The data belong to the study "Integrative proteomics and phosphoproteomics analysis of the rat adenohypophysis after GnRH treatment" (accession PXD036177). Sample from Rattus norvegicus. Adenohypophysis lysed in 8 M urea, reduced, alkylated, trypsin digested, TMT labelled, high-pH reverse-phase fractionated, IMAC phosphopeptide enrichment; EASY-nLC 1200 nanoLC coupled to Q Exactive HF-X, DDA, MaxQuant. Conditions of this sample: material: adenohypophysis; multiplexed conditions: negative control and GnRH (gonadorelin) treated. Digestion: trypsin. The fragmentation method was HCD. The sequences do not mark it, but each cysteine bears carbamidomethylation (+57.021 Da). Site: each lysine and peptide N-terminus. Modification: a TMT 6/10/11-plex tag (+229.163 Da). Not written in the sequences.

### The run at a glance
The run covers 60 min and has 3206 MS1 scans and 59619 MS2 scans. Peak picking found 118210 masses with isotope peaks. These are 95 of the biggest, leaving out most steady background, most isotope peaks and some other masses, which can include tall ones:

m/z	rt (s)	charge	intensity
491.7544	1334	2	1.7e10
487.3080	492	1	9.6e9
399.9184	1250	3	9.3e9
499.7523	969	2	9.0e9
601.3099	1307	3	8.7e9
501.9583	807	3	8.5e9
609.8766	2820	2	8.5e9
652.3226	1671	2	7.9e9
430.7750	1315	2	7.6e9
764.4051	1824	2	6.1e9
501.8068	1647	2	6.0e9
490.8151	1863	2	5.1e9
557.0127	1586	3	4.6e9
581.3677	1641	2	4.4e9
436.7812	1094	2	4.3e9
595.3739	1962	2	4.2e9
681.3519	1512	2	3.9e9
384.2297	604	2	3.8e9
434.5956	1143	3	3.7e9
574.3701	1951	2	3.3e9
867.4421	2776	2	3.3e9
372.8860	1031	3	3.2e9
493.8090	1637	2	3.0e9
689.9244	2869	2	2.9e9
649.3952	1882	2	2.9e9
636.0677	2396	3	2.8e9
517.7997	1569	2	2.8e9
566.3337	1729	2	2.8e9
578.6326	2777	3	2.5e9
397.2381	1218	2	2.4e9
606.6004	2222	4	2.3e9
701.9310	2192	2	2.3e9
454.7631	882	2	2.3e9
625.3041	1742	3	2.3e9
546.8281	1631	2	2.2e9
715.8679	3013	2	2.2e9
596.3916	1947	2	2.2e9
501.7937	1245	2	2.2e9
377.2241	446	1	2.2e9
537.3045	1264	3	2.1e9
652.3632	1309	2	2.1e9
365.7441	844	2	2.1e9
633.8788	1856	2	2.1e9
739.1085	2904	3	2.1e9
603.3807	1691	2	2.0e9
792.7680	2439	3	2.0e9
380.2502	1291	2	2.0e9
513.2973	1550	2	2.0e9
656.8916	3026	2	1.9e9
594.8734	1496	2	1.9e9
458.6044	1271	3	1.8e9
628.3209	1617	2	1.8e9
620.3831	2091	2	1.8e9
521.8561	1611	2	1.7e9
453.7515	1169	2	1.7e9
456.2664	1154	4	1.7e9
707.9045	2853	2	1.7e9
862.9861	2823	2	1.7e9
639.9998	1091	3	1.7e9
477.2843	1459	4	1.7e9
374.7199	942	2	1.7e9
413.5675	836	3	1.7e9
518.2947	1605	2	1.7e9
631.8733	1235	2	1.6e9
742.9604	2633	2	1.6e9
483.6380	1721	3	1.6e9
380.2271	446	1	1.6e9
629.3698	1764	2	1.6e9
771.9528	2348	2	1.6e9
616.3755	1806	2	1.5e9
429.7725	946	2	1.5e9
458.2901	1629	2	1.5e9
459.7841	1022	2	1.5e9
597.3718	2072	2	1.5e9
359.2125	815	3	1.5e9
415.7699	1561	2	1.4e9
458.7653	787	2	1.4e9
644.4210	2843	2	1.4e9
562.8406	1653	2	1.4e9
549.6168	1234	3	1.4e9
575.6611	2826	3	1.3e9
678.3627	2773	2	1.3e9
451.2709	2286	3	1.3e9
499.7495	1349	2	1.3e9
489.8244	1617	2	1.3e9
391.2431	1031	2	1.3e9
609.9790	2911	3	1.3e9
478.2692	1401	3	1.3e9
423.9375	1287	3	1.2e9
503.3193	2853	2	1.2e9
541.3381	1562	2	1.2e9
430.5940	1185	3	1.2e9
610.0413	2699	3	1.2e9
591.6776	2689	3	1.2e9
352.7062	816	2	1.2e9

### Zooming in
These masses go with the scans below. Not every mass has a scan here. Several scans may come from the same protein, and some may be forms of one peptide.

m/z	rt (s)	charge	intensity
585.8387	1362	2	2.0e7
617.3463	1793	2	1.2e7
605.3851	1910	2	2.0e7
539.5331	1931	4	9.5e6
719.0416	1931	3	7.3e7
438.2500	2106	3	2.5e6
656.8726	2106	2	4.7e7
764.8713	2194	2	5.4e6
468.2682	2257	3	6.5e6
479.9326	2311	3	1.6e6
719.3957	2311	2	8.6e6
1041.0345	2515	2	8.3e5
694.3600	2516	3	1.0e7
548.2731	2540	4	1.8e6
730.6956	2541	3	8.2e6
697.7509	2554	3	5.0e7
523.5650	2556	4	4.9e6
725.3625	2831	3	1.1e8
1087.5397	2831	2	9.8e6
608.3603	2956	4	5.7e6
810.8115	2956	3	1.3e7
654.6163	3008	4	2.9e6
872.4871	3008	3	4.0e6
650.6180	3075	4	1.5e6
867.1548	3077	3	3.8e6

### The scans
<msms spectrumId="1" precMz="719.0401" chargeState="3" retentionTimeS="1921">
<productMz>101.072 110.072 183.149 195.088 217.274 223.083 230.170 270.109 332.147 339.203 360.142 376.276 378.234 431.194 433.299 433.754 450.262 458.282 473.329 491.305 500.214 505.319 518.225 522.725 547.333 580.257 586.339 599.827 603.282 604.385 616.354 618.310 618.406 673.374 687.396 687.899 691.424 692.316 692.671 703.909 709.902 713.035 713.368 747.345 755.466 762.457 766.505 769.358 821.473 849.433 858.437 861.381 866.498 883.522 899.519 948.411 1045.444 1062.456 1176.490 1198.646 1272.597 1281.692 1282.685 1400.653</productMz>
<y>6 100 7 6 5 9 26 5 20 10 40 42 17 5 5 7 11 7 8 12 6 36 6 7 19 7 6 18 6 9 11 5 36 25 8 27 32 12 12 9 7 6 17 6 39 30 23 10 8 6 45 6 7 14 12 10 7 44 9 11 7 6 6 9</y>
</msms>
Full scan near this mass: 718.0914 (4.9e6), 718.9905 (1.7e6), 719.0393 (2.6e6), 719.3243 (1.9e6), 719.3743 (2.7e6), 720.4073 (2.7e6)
Peak assignments: {"y1": 376.28, "y2": 505.32, "y3": 618.41, "y4": 755.47, "y4 2+": 378.23, "y5": 883.52, "y7 2+": 547.33, "b3": 603.28, "b5": 747.35, "b7": 861.38, "b8": 948.41, "b9": 1062.46, "b11": 1272.60, "b12": 1400.65, "b13 2+": 769.36, "y5-NH3": 866.50, "y5-NH3 2+": 433.75, "p-H2O 3+": 713.04, "p-NH3 3+": 713.37, "internal PLQ": 339.20, "Imm-Q": 101.07, "Imm-H": 110.07, "whole tag": 230.17}
Top candidate: DEESGGGSNPLQHLEK
ID confidence: 99%
Source protein: Coatomer subunit gamma-1 (Copg1, Q4AEF8)

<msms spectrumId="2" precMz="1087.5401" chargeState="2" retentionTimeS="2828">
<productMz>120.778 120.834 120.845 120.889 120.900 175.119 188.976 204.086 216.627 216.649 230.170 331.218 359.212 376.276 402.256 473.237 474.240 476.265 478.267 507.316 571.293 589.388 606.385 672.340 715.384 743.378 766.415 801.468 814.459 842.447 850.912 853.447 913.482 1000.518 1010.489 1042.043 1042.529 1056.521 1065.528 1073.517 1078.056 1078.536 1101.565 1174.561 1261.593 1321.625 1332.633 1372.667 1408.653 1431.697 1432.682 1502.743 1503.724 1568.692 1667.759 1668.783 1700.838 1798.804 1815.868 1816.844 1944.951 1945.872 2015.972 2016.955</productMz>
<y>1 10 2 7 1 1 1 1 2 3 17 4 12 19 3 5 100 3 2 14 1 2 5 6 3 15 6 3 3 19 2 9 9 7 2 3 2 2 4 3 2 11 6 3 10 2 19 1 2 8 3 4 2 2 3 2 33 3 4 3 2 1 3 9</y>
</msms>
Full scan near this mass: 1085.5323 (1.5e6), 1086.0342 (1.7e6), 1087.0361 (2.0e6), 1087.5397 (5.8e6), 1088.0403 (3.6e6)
Peak assignments: {"y1": 376.28, "y2": 507.32, "y3": 606.39, "y4": 766.42, "y5": 853.45, "y6": 1000.52, "y7": 1101.57, "y8": 1261.59, "y9": 1332.63, "y10": 1431.70, "y11": 1502.74, "y13": 1700.84, "y14": 1815.87, "b1": 359.21, "b2": 474.24, "b3": 571.29, "b4": 672.34, "b5": 743.38, "b6": 842.45, "b7": 913.48, "b8": 1073.52, "b9": 1174.56, "b10": 1321.63, "b11": 1408.65, "b12": 1568.69, "b13": 1667.76, "b14": 1798.80, "a1": 331.22, "a5": 715.38, "p-H2O 2+": 1078.54, "whole tag": 230.17}
Top candidate: EDPTAVACTFSCVMK
ID confidence: 99%
Source protein: Coatomer subunit gamma-1 (Copg1, Q4AEF8)

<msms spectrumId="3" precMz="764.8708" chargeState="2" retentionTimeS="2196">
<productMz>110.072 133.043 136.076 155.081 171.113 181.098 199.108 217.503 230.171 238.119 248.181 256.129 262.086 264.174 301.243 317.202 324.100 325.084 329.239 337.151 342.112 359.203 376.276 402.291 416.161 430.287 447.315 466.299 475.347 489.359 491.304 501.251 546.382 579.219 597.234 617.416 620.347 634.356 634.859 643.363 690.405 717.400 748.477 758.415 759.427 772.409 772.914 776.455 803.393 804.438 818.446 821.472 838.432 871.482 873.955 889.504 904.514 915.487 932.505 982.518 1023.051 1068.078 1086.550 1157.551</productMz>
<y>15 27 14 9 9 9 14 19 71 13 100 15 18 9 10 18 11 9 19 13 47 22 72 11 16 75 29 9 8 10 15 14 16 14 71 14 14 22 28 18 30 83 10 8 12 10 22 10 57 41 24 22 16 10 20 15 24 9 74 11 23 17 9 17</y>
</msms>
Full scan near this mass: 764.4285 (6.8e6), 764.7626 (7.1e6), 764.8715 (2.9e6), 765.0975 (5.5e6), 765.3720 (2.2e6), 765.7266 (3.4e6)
Peak assignments: {"y2": 342.11, "y5": 597.23, "b1": 317.20, "b2": 430.29, "b4": 690.41, "b6": 932.51, "y2-H2O": 324.10, "y5-H2O": 579.22, "a2": 402.29, "a6": 904.51, "internal PGT-H2O": 238.12, "internal PGT": 256.13, "internal PGTC": 416.16, "Imm-C(cam)": 133.04, "Imm-Y": 136.08, "whole tag": 230.17}
Top candidate: SLPYNQPGTCY
ID confidence: 99%
Source protein: Coatomer subunit gamma-1 (Copg1, Q4AEF8)

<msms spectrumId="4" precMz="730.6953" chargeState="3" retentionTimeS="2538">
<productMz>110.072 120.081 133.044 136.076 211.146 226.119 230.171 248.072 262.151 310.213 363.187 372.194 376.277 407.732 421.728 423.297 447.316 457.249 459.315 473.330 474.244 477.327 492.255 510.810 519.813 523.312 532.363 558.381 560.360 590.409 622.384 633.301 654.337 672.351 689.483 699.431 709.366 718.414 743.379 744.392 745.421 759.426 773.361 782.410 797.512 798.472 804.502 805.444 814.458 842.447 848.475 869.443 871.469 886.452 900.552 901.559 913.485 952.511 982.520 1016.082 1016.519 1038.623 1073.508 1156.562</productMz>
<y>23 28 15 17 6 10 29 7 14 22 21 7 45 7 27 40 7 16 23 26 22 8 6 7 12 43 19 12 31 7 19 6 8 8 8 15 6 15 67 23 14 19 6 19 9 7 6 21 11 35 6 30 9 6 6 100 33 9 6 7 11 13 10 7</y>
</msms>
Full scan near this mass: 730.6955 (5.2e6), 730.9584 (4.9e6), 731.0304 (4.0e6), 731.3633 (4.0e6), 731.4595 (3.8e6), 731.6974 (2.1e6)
Relative to scan 2, this peptide measures about 16.00 Da heavier. Recurring here: that scan's b2, b5, b6, b7, b8 and y1. Shifted by that mass: that scan's y2 to 523.31, y3 to 622.38, y4 to 782.41, y5 to 869.44, y6 to 1016.52.
Peak assignments: {"y1": 376.28, "y2": 523.31, "y3": 622.38, "y4": 782.41, "y5": 869.44, "y6": 1016.52, "b2": 474.24, "b5": 743.38, "b6": 842.45, "b7": 913.49, "b8": 1073.51, "y2-CH4SO": 459.32, "y3-CH4SO": 558.38, "y4-CH4SO": 718.41, "y5-CH4SO": 805.44, "y6-CH4SO": 952.51, "b4-H2O": 654.34, "b9-H2O": 1156.56, "a6": 814.46, "p-CH4SO 3+": 709.37, "Imm-F": 120.08, "Imm-C(cam)": 133.04, "whole tag": 230.17}
Top candidate: EDPTAVACTFSCVM(+15.99)K
ID confidence: 99%
Source protein: Coatomer subunit gamma-1 (Copg1, Q4AEF8)

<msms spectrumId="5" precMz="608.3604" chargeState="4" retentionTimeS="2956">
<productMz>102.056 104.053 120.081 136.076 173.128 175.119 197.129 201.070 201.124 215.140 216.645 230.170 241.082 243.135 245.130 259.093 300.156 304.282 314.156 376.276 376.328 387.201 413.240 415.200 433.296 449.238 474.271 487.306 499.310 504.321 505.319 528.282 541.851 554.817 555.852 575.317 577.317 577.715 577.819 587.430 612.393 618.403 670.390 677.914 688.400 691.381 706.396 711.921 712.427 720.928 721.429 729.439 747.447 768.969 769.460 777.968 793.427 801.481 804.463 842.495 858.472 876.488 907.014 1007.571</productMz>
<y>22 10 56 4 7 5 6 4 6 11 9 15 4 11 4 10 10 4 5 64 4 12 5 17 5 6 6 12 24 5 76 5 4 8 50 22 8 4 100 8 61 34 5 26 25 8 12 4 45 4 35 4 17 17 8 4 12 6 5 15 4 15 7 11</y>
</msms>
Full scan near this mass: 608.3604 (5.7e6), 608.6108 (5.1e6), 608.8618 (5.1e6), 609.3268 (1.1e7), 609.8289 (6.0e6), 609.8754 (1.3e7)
Peak assignments: {"y1": 376.28, "y2": 505.32, "y3": 618.40, "y4": 747.45, "y5": 876.49, "b1": 587.43, "b5 2+": 499.31, "b6 2+": 555.85, "b7 2+": 612.39, "b8 2+": 677.91, "b9 2+": 721.43, "b10 2+": 777.97, "b11 2+": 842.50, "b12 2+": 907.01, "y2-H2O": 487.31, "y4-H2O": 729.44, "y5-H2O": 858.47, "b9-H2O 2+": 712.43, "b10-H2O 2+": 768.97, "b10-NH3 2+": 769.46, "internal SL-CO": 173.13, "internal SL": 201.12, "internal EI-CO": 215.14, "internal EE-H2O": 241.08, "internal EI": 243.14, "internal LM": 245.13, "internal EE": 259.09, "Imm-E": 102.06, "Imm-M": 104.05, "whole tag": 230.17}
Top candidate: KPSPEILMSLEELEK
ID confidence: 99%
Source protein: Vacuolar protein sorting 13 homolog A (Vps13a, A0A8I5ZVN0)

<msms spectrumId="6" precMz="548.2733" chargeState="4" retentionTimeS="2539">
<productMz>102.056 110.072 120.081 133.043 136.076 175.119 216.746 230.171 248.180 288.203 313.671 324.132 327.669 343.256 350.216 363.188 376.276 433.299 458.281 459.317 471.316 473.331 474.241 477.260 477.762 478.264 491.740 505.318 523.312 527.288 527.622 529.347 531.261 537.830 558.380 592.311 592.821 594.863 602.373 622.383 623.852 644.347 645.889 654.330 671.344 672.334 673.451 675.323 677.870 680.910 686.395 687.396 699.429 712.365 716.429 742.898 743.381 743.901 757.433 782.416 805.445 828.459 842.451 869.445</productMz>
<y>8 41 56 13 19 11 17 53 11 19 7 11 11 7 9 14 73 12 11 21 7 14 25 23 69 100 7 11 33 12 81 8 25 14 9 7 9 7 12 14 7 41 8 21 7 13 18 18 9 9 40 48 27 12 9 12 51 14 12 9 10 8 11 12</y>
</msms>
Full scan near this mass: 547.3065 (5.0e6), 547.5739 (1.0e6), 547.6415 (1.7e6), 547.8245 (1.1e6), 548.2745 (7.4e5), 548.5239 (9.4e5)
Same neutral mass as scan 4, in a different charge state and at about the same time. Shared peaks include scan 4's b2, b5, b6, y1, y2, y3, y4 and y5.
Peak assignments: {"y1": 376.28, "y2": 523.31, "y3": 622.38, "y4": 782.42, "y5": 869.45, "b2": 474.24, "b4": 672.33, "b5": 743.38, "b6": 842.45, "y2-CH4SO": 459.32, "y3-CH4SO": 558.38, "y5-CH4SO": 805.45, "b4-H2O": 654.33, "Imm-E": 102.06, "Imm-F": 120.08, "Imm-C(cam)": 133.04, "whole tag": 230.17}
Top candidate: EDPTAVACTFSCVM(+15.99)K
ID confidence: 99%
Source protein: Coatomer subunit gamma-1 (Copg1, Q4AEF8)
Apparently also in the isolation window: GDEILAATMKPPEK, charge 4, m/z 547.57; its peaks: y2 505.32, b3 531.26, y3 602.37, b4 644.35, y4 699.43, b5 757.43

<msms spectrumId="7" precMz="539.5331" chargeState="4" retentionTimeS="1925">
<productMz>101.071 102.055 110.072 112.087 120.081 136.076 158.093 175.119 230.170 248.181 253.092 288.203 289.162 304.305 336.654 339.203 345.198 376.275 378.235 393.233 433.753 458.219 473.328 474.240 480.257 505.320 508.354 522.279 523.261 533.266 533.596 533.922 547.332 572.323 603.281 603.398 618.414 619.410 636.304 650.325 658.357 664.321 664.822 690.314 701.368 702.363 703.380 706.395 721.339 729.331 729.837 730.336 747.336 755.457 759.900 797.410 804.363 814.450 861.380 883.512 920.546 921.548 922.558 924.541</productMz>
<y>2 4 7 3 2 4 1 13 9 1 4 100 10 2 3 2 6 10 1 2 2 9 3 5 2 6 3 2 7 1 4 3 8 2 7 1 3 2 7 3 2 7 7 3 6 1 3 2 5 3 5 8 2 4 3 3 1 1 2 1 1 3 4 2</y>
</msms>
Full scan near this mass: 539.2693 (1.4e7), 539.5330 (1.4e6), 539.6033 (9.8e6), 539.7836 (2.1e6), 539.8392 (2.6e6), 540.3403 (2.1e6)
Same neutral mass as scan 1, in a different charge state and at about the same time. Shared peaks include that scan's b5, b7, y1, y2, y4, y4 2+, y5 and y7 2+.
Peak assignments: {"y1": 376.28, "y2": 505.32, "y4": 755.46, "y4 2+": 378.24, "y5": 883.51, "y7 2+": 547.33, "b1": 345.20, "b2": 474.24, "b3": 603.28, "b4": 690.31, "b5": 747.34, "b6": 804.36, "b7": 861.38, "y5-NH3 2+": 433.75, "b5-H2O": 729.33, "internal PLQ": 339.20, "Imm-Q": 101.07, "Imm-E": 102.06, "Imm-H": 110.07, "whole tag": 230.17}
Top candidate: DEESGGGSNPLQHLEK
ID confidence: 99%
Source protein: Coatomer subunit gamma-1 (Copg1, Q4AEF8)

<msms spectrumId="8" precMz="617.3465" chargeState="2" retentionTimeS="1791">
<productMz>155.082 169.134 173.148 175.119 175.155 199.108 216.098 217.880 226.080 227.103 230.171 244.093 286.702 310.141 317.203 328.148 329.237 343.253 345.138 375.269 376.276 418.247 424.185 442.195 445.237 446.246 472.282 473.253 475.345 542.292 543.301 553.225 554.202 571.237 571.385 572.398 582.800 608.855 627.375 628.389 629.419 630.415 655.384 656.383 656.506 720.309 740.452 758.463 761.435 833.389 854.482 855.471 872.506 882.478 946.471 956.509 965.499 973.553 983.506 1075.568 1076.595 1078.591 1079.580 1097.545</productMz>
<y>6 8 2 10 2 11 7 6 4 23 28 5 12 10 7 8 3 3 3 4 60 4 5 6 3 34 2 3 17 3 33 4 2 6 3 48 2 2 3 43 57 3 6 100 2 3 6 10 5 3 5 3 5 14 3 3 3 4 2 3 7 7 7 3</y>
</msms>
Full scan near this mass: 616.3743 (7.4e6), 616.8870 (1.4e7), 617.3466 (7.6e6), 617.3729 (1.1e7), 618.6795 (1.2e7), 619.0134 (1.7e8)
Peak assignments: {"y1": 175.12, "y6": 761.44, "b2": 473.25, "b4": 720.31, "b5": 833.39, "b6": 946.47}
Top candidate: QDSCILLR
ID confidence: 50%
Source protein: Vacuolar protein sorting 13 homolog A (Vps13a, A0A8I5ZVN0), if the peptide is right

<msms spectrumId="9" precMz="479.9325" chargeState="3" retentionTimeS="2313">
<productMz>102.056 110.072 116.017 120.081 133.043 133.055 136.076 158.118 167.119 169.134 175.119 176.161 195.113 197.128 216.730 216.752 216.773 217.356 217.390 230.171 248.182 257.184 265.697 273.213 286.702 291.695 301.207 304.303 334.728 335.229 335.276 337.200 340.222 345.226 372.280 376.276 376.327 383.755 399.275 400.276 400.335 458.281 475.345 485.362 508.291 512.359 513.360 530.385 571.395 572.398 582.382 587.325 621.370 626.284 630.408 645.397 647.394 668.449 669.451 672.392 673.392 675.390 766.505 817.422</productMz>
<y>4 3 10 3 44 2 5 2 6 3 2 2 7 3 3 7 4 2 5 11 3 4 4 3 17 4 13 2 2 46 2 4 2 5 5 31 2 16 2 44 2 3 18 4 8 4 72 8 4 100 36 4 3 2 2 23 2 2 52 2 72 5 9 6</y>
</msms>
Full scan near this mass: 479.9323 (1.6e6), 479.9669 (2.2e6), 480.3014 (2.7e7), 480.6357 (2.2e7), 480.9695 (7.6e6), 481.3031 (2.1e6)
Peak assignments: {"y1": 175.12, "y3": 345.23, "y4": 508.29, "y5": 621.37, "b2": 458.28, "b3": 587.33, "b5": 817.42, "Imm-E": 102.06, "Imm-Y": 136.08, "whole tag": 230.17}
Top candidate: EVETEIYGLR
ID confidence: 90%
Source protein: Ribosomal oxygenase 2 (Riox2, Q8CFC1)
Apparently also in the isolation window: AVLCPPPVK, charge 3, m/z 480.30; its peaks: y1 376.28, b2 400.28, y2 475.35, b3 513.36, y3 572.40, y4 669.45, b4 673.39, y5 766.51

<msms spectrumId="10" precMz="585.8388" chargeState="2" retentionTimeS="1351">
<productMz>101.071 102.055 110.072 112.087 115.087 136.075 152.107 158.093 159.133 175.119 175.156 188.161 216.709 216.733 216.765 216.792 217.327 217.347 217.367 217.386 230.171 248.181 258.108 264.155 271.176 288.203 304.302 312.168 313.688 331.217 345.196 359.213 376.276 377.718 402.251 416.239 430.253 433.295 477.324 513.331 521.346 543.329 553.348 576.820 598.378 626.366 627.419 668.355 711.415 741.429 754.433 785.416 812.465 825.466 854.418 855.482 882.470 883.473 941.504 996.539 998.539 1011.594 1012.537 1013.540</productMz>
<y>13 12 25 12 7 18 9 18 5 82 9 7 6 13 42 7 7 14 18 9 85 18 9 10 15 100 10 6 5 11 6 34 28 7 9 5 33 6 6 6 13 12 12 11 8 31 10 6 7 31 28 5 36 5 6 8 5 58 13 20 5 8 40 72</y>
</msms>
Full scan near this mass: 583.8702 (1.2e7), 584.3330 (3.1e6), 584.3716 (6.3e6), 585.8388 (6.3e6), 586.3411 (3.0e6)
Peak assignments: {"y1": 175.12, "y2": 288.20, "y6": 741.43, "y7": 812.47, "b1": 359.21, "b2": 430.25, "b4": 626.37, "b5": 754.43, "b6": 883.47, "y1-NH3": 158.09, "y2-NH3": 271.18, "y4-H2O 2+": 264.16, "y5-H2O 2+": 313.69, "a1": 331.22, "a2": 402.25, "a4": 598.38, "a6": 855.48, "internal QE": 258.11, "Imm-Q": 101.07, "Imm-E": 102.06, "Imm-R-NH3": 112.09, "whole tag": 230.17}
Top candidate: EAPVQELR
ID confidence: 99%
Source protein: Vacuolar protein sorting 13 homolog A (Vps13a, A0A8I5ZVN0)

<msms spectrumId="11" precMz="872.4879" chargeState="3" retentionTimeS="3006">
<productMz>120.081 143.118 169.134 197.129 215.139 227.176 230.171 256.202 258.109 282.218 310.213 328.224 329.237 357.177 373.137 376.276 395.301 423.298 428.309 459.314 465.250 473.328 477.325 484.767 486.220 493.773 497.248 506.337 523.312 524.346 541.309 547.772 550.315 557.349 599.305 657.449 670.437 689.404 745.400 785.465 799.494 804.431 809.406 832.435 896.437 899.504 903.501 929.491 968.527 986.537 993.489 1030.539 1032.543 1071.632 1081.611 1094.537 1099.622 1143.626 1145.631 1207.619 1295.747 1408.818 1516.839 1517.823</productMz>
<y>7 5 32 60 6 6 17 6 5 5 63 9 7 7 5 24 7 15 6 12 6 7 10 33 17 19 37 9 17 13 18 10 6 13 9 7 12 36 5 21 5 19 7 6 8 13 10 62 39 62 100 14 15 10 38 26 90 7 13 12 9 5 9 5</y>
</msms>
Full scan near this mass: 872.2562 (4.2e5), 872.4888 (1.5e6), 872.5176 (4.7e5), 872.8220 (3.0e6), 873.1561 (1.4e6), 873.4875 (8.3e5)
Peak assignments: {"y1": 376.28, "y2": 523.31, "y5": 809.41, "y6": 896.44, "y7": 993.49, "y7 2+": 497.25, "y8": 1094.54, "y8 2+": 547.77, "y9": 1207.62, "y12": 1516.84, "b1": 329.24, "b2": 428.31, "b3": 557.35, "b4": 670.44, "b5": 785.47, "b6": 899.50, "b7": 986.54, "b8": 1099.62, "b10": 1295.75, "b11": 1408.82, "y2-CH4SO": 459.31, "y6-CH4SO": 832.44, "y7-CH4SO": 929.49, "y7-CH4SO 2+": 465.25, "y8-CH4SO": 1030.54, "y9-CH4SO": 1143.63, "b7-H2O": 968.53, "b8-H2O": 1081.61, "a8": 1071.63, "internal PV-CO": 169.13, "internal PV": 197.13, "internal LT": 215.14, "internal LL": 227.18, "internal IPV": 310.21, "internal LLT": 328.22, "internal IPVL": 423.30, "internal PVLLT": 524.35, "whole tag": 230.17}
Top candidate: VVELDNSIPVLLTPSGNDM(+15.99)K
ID confidence: 99%
Source protein: Vacuolar protein sorting 13 homolog A (Vps13a, A0A8I5ZVN0)

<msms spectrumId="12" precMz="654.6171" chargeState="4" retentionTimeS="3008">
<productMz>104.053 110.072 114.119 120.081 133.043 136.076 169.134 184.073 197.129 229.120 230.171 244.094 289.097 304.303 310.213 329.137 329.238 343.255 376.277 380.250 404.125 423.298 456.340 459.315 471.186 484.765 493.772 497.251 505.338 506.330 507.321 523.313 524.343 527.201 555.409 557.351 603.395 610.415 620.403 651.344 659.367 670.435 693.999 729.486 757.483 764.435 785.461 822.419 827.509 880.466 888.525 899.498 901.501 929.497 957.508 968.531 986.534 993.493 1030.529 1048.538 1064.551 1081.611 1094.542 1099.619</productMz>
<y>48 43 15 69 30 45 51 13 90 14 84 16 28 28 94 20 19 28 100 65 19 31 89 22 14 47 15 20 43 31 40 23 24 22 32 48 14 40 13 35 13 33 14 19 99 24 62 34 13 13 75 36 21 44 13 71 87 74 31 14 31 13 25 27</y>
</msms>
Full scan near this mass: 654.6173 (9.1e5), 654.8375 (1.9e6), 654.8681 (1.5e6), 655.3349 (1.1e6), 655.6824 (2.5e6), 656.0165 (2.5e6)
Same neutral mass as scan 11, at another charge and at about the same time. Recurring here: scan 11's b6, b7, b8, y1, y2, y7, y7 2+ and y8.
Peak assignments: {"y1": 376.28, "y2": 523.31, "y7": 993.49, "y7 2+": 497.25, "y8": 1094.54, "b1": 329.24, "b3": 557.35, "b4": 670.44, "b5": 785.46, "b6": 899.50, "b7": 986.53, "b8": 1099.62, "y2-CH4SO": 459.32, "y7-CH4SO": 929.50, "b7-H2O": 968.53, "b8-H2O": 1081.61, "internal IPV": 310.21, "internal IPVL": 423.30, "internal PSGND": 471.19, "internal PVLLT": 524.34, "Imm-M": 104.05, "whole tag": 230.17}
Top candidate: VVELDNSIPVLLTPSGNDM(+15.99)K
ID confidence: 99%
Source protein: Vacuolar protein sorting 13 homolog A (Vps13a, A0A8I5ZVN0)

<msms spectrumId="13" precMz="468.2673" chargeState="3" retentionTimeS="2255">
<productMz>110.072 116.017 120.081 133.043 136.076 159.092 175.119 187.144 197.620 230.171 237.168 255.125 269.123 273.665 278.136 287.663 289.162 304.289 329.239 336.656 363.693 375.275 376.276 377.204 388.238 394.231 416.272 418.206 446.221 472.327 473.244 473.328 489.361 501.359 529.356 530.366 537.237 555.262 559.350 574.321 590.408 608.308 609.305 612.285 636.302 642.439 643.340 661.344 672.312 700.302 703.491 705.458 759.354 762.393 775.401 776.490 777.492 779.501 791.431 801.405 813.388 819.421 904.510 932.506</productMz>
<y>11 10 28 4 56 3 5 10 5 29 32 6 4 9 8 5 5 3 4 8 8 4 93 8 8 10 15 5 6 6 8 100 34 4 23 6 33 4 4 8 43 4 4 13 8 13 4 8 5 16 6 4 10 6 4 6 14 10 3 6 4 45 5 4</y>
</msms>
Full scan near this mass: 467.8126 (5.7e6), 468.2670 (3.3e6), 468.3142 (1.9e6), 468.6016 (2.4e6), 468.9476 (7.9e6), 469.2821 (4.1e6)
Peak assignments: {"y1": 376.28, "y2": 489.36, "y3": 590.41, "y4": 703.49, "b1": 377.20, "b2": 537.24, "b3": 700.30, "b4": 813.39, "b3-CH4SO": 636.30, "a3": 672.31, "Imm-C(cam)": 133.04, "Imm-Y": 136.08, "whole tag": 230.17}
Top candidate: M(+15.99)CYLTIK
ID confidence: 99%
Source protein: Coatomer subunit gamma-1 (Copg1, Q4AEF8) (or a close relative)

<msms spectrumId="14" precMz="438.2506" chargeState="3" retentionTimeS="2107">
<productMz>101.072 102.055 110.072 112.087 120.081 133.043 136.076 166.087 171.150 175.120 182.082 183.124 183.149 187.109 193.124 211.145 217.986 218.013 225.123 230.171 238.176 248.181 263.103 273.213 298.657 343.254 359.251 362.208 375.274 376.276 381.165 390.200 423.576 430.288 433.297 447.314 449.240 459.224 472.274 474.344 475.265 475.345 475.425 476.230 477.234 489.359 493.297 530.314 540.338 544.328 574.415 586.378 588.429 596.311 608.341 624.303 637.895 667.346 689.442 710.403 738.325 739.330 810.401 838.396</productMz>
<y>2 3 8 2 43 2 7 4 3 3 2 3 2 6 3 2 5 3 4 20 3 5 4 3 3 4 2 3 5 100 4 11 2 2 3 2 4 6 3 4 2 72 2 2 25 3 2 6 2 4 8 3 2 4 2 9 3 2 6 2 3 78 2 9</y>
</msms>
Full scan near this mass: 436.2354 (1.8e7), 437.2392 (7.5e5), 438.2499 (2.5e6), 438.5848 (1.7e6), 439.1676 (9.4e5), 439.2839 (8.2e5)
Peak assignments: {"y1": 376.28, "y2": 475.35, "y2 2+": 238.18, "y3": 574.42, "y4": 689.44, "b1": 390.20, "b2": 477.23, "b3": 624.30, "b4": 739.33, "b5": 838.40, "y1-NH3": 359.25, "b2-H2O": 459.22, "a1": 362.21, "a2": 449.24, "a3": 596.31, "a5": 810.40, "internal FD": 263.10, "Imm-F": 120.08, "Imm-C(cam)": 133.04, "whole tag": 230.17}
Top candidate: CSFDVVK
ID confidence: 99%
Source protein: Coatomer subunit gamma-1 (Copg1, Q4AEF8)

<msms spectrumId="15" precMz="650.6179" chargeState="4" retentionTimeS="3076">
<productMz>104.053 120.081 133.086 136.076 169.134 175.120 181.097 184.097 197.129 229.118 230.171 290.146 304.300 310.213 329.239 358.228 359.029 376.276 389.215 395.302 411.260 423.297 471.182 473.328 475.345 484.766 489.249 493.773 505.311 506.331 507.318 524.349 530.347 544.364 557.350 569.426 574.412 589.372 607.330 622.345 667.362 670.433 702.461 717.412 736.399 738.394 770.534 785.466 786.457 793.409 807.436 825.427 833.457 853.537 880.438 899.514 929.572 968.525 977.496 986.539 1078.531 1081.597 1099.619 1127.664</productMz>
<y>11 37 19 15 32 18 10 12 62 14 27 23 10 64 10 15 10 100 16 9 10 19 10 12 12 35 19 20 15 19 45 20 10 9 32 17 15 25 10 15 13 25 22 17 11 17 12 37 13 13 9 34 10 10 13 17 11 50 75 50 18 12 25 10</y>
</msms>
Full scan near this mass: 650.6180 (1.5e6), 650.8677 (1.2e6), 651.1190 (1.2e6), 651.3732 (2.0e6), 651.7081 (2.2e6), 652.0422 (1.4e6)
Relative to scan 12, this peptide measures about 16.00 Da lighter. Recurring here: scan 12's b1, b3, b4, b5, b6, b7, b8 and y1. Moved by the same mass, divided by the ion's charge: that scan's y2 to 507.32, y7 to 977.50, y7 2+ to 489.25, y8 to 1078.53.
Peak assignments: {"y1": 376.28, "y2": 507.32, "y3": 622.35, "y5": 793.41, "y6": 880.44, "y7": 977.50, "y7 2+": 489.25, "y8": 1078.53, "b1": 329.24, "b3": 557.35, "b4": 670.43, "b5": 785.47, "b6": 899.51, "b7": 986.54, "b8": 1099.62, "b7-H2O": 968.53, "b8-H2O": 1081.60, "internal PV-CO": 169.13, "internal PV": 197.13, "internal VE": 229.12, "internal IPV": 310.21, "internal IPVL": 423.30, "internal PSGND": 471.18, "internal PVLLT": 524.35, "Imm-M": 104.05, "whole tag": 230.17}
Top candidate: VVELDNSIPVLLTPSGNDMK
ID confidence: 99%
Source protein: Vacuolar protein sorting 13 homolog A (Vps13a, A0A8I5ZVN0)

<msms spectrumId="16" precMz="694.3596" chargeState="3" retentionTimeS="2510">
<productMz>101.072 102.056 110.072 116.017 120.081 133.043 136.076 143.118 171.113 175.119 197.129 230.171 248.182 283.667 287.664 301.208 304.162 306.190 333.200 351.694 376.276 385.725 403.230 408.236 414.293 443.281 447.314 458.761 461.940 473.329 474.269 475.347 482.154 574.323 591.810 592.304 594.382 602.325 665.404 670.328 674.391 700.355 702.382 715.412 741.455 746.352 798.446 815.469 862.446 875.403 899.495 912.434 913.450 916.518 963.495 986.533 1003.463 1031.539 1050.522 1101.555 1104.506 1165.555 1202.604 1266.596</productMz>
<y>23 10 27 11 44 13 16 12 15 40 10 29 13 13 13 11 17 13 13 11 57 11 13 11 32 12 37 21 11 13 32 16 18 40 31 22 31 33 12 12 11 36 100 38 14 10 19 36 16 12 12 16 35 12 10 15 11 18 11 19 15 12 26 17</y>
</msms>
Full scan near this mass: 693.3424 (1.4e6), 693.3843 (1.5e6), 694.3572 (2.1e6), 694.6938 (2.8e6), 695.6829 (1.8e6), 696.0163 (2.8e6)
Peak assignments: {"y1": 175.12, "y2": 304.16, "y3": 403.23, "y4": 474.27, "y5": 602.33, "y6": 715.41, "y7": 862.45, "y8": 963.50, "y9": 1050.52, "y10": 1165.56, "y11": 1266.60, "b1": 301.21, "b2": 414.29, "b3": 574.32, "b4": 702.38, "b5": 815.47, "b6": 916.52, "b7": 1031.54, "y9-CH4SO": 986.53, "b5-NH3": 798.45, "b6-NH3": 899.50, "b8-NH3": 1101.56, "b9-NH3": 1202.60, "a4": 674.39, "internal AV-CO": 143.12, "internal AV": 171.11, "Imm-Q": 101.07, "Imm-E": 102.06, "Imm-C(cam)": 133.04, "whole tag": 230.17}
Top candidate: ALCQITDSTM(+15.99)LQAVER
ID confidence: 99%
Source protein: Coatomer subunit gamma-1 (Copg1, Q4AEF8)

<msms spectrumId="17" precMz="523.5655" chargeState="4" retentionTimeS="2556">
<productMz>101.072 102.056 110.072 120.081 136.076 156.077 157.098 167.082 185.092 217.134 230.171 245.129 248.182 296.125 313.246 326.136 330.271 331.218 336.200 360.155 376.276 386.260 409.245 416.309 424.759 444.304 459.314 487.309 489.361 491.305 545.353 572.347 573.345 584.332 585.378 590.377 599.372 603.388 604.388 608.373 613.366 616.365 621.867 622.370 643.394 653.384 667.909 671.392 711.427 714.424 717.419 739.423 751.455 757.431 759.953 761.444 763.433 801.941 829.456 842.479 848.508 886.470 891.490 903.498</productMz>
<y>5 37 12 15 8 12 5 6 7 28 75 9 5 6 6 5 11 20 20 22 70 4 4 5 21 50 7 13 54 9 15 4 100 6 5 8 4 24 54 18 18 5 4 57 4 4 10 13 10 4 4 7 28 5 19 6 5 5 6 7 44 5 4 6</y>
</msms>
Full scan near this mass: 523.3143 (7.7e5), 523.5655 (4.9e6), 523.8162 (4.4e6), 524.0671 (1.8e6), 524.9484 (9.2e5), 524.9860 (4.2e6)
Peak assignments: {"y1": 376.28, "y2": 489.36, "y3": 604.39, "y4": 751.46, "y5": 848.51, "y5 2+": 424.76, "y6 2+": 603.39, "y7 2+": 667.91, "y8 2+": 711.43, "y9 2+": 759.95, "b1": 331.22, "b2": 444.30, "b3": 573.35, "b5": 757.43, "b6": 886.47, "b7 2+": 622.37, "b10 2+": 801.94, "b5-H2O": 739.42, "b7-H2O 2+": 613.37, "a2": 416.31, "a3": 545.35, "internal PS-CO": 157.10, "internal PS-H2O": 167.08, "internal PS": 185.09, "internal PF-CO": 217.13, "internal PF": 245.13, "internal PFD": 360.16, "internal EK-CO": 459.31, "internal EK": 487.31, "internal PSEK": 671.39, "internal KPFD": 717.42, "Imm-E": 102.06, "Imm-F": 120.08, "whole tag": 230.17}
Top candidate: TLEPSEKPFDLK
ID confidence: 99%
Source protein: Coatomer subunit gamma-1 (Copg1, Q4AEF8)

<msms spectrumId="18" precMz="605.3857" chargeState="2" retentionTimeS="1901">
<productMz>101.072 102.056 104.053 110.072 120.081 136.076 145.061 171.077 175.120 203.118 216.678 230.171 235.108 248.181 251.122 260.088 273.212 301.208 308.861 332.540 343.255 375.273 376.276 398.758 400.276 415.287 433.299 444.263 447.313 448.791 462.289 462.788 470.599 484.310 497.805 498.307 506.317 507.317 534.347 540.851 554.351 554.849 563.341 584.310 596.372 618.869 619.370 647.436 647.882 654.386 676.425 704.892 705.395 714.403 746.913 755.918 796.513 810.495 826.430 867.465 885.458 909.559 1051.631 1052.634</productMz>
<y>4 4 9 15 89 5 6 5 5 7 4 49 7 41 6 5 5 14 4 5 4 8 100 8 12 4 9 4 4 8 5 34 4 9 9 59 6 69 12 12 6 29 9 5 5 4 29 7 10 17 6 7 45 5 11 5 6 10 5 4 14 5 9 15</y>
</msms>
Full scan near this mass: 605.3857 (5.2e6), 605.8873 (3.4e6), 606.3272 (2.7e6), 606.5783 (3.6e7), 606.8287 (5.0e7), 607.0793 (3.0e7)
Peak assignments: {"y1": 376.28, "y2": 433.30, "y3": 534.35, "y4": 647.44, "y5": 810.50, "y6": 909.56, "b1": 301.21, "b2": 400.28, "b3": 563.34, "b4": 676.43, "y2-H2O": 415.29, "a1": 273.21, "Imm-Y": 136.08, "whole tag": 230.17}
Top candidate: AVYITGK
ID confidence: 99%
Source protein: Vacuolar protein sorting 13 homolog A (Vps13a, A0A8I5ZVN0)

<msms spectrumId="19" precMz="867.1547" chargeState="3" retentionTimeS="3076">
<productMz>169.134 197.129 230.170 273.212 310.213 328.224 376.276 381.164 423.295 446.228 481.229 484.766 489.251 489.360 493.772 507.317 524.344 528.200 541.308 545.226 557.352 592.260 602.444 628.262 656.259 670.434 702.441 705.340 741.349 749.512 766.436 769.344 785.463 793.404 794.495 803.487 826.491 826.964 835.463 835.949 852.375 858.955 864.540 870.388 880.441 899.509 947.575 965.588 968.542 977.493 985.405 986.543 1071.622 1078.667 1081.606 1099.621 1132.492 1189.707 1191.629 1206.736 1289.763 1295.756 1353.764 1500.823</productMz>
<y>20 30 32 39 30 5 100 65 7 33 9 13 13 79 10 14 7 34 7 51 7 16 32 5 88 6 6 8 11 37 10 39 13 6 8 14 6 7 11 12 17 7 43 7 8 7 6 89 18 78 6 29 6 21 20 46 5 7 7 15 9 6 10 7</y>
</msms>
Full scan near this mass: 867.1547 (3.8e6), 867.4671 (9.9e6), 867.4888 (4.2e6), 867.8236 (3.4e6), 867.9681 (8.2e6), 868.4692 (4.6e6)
The same neutral mass as scan 15, in a different charge state and at about the same time. Recurring here: that scan's b7, b8, y1, y2, y5, y6, y7 and y7 2+.
Peak assignments: {"y1": 376.28, "y2": 507.32, "y5": 793.40, "y6": 880.44, "y7": 977.49, "y7 2+": 489.25, "y9": 1191.63, "y12": 1500.82, "b3": 557.35, "b4": 670.43, "b5": 785.46, "b6": 899.51, "b7": 986.54, "b8": 1099.62, "b10": 1295.76, "b8-H2O": 1081.61, "a8": 1071.62, "internal IPV": 310.21, "internal LLT": 328.22, "internal IPVL": 423.30, "internal PVLLT": 524.34, "whole tag": 230.17}
Top candidate: VVELDNSIPVLLTPSGNDMK
ID confidence: 99%
Source protein: Vacuolar protein sorting 13 homolog A (Vps13a, A0A8I5ZVN0)

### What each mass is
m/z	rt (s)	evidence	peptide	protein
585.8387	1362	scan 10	EAPVQELR	Vps13a
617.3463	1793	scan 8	QDSCILLR (uncertain)	Vps13a, if the peptide is right
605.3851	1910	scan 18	AVYITGK	Vps13a
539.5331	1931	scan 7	DEESGGGSNPLQHLEK	Copg1
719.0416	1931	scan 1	DEESGGGSNPLQHLEK	Copg1
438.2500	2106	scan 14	CSFDVVK	Copg1
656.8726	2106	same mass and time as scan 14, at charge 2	CSFDVVK	Copg1
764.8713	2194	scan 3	SLPYNQPGTCY	Copg1
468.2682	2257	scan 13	M(+15.99)CYLTIK	Copg1 (or a close relative)
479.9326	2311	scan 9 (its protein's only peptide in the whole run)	EVETEIYGLR	Riox2 (rests on one peptide)
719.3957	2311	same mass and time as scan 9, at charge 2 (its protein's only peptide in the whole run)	EVETEIYGLR	Riox2 (rests on one peptide)
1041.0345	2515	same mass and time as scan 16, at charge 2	ALCQITDSTM(+15.99)LQAVER	Copg1
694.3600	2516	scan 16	ALCQITDSTM(+15.99)LQAVER	Copg1
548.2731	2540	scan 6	EDPTAVACTFSCVM(+15.99)K	Copg1
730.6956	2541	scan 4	EDPTAVACTFSCVM(+15.99)K	Copg1
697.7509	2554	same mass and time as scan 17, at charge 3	TLEPSEKPFDLK	Copg1
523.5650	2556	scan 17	TLEPSEKPFDLK	Copg1
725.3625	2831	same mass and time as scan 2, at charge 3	EDPTAVACTFSCVMK	Copg1
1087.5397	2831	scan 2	EDPTAVACTFSCVMK	Copg1
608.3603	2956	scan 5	KPSPEILMSLEELEK	Vps13a
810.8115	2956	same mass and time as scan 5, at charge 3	KPSPEILMSLEELEK	Vps13a
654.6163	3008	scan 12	VVELDNSIPVLLTPSGNDM(+15.99)K	Vps13a
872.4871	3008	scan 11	VVELDNSIPVLLTPSGNDM(+15.99)K	Vps13a
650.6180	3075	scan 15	VVELDNSIPVLLTPSGNDMK	Vps13a
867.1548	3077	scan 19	VVELDNSIPVLLTPSGNDMK	Vps13a

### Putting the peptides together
- Scans 1, 2, 3, 4, 6, 7, 13, 14, 16 and 17: 7 peptides of Coatomer subunit gamma-1 (Copg1, Q4AEF8). These scans cover residues 9-24, 87-93, 127-142, 169-175, 566-577, 697-707 and 715-729 of its 874 residues. 1 of the peptides could also come from a close relative.
- Scans 5, 10, 11, 12, 15, 18 and 19: 4 peptides of Vacuolar protein sorting 13 homolog A (Vps13a, A0A8I5ZVN0). These scans cover residues 377-391, 1110-1116, 1536-1543 and 3009-3028 of its 3456 residues. Scan 8 may belong here too.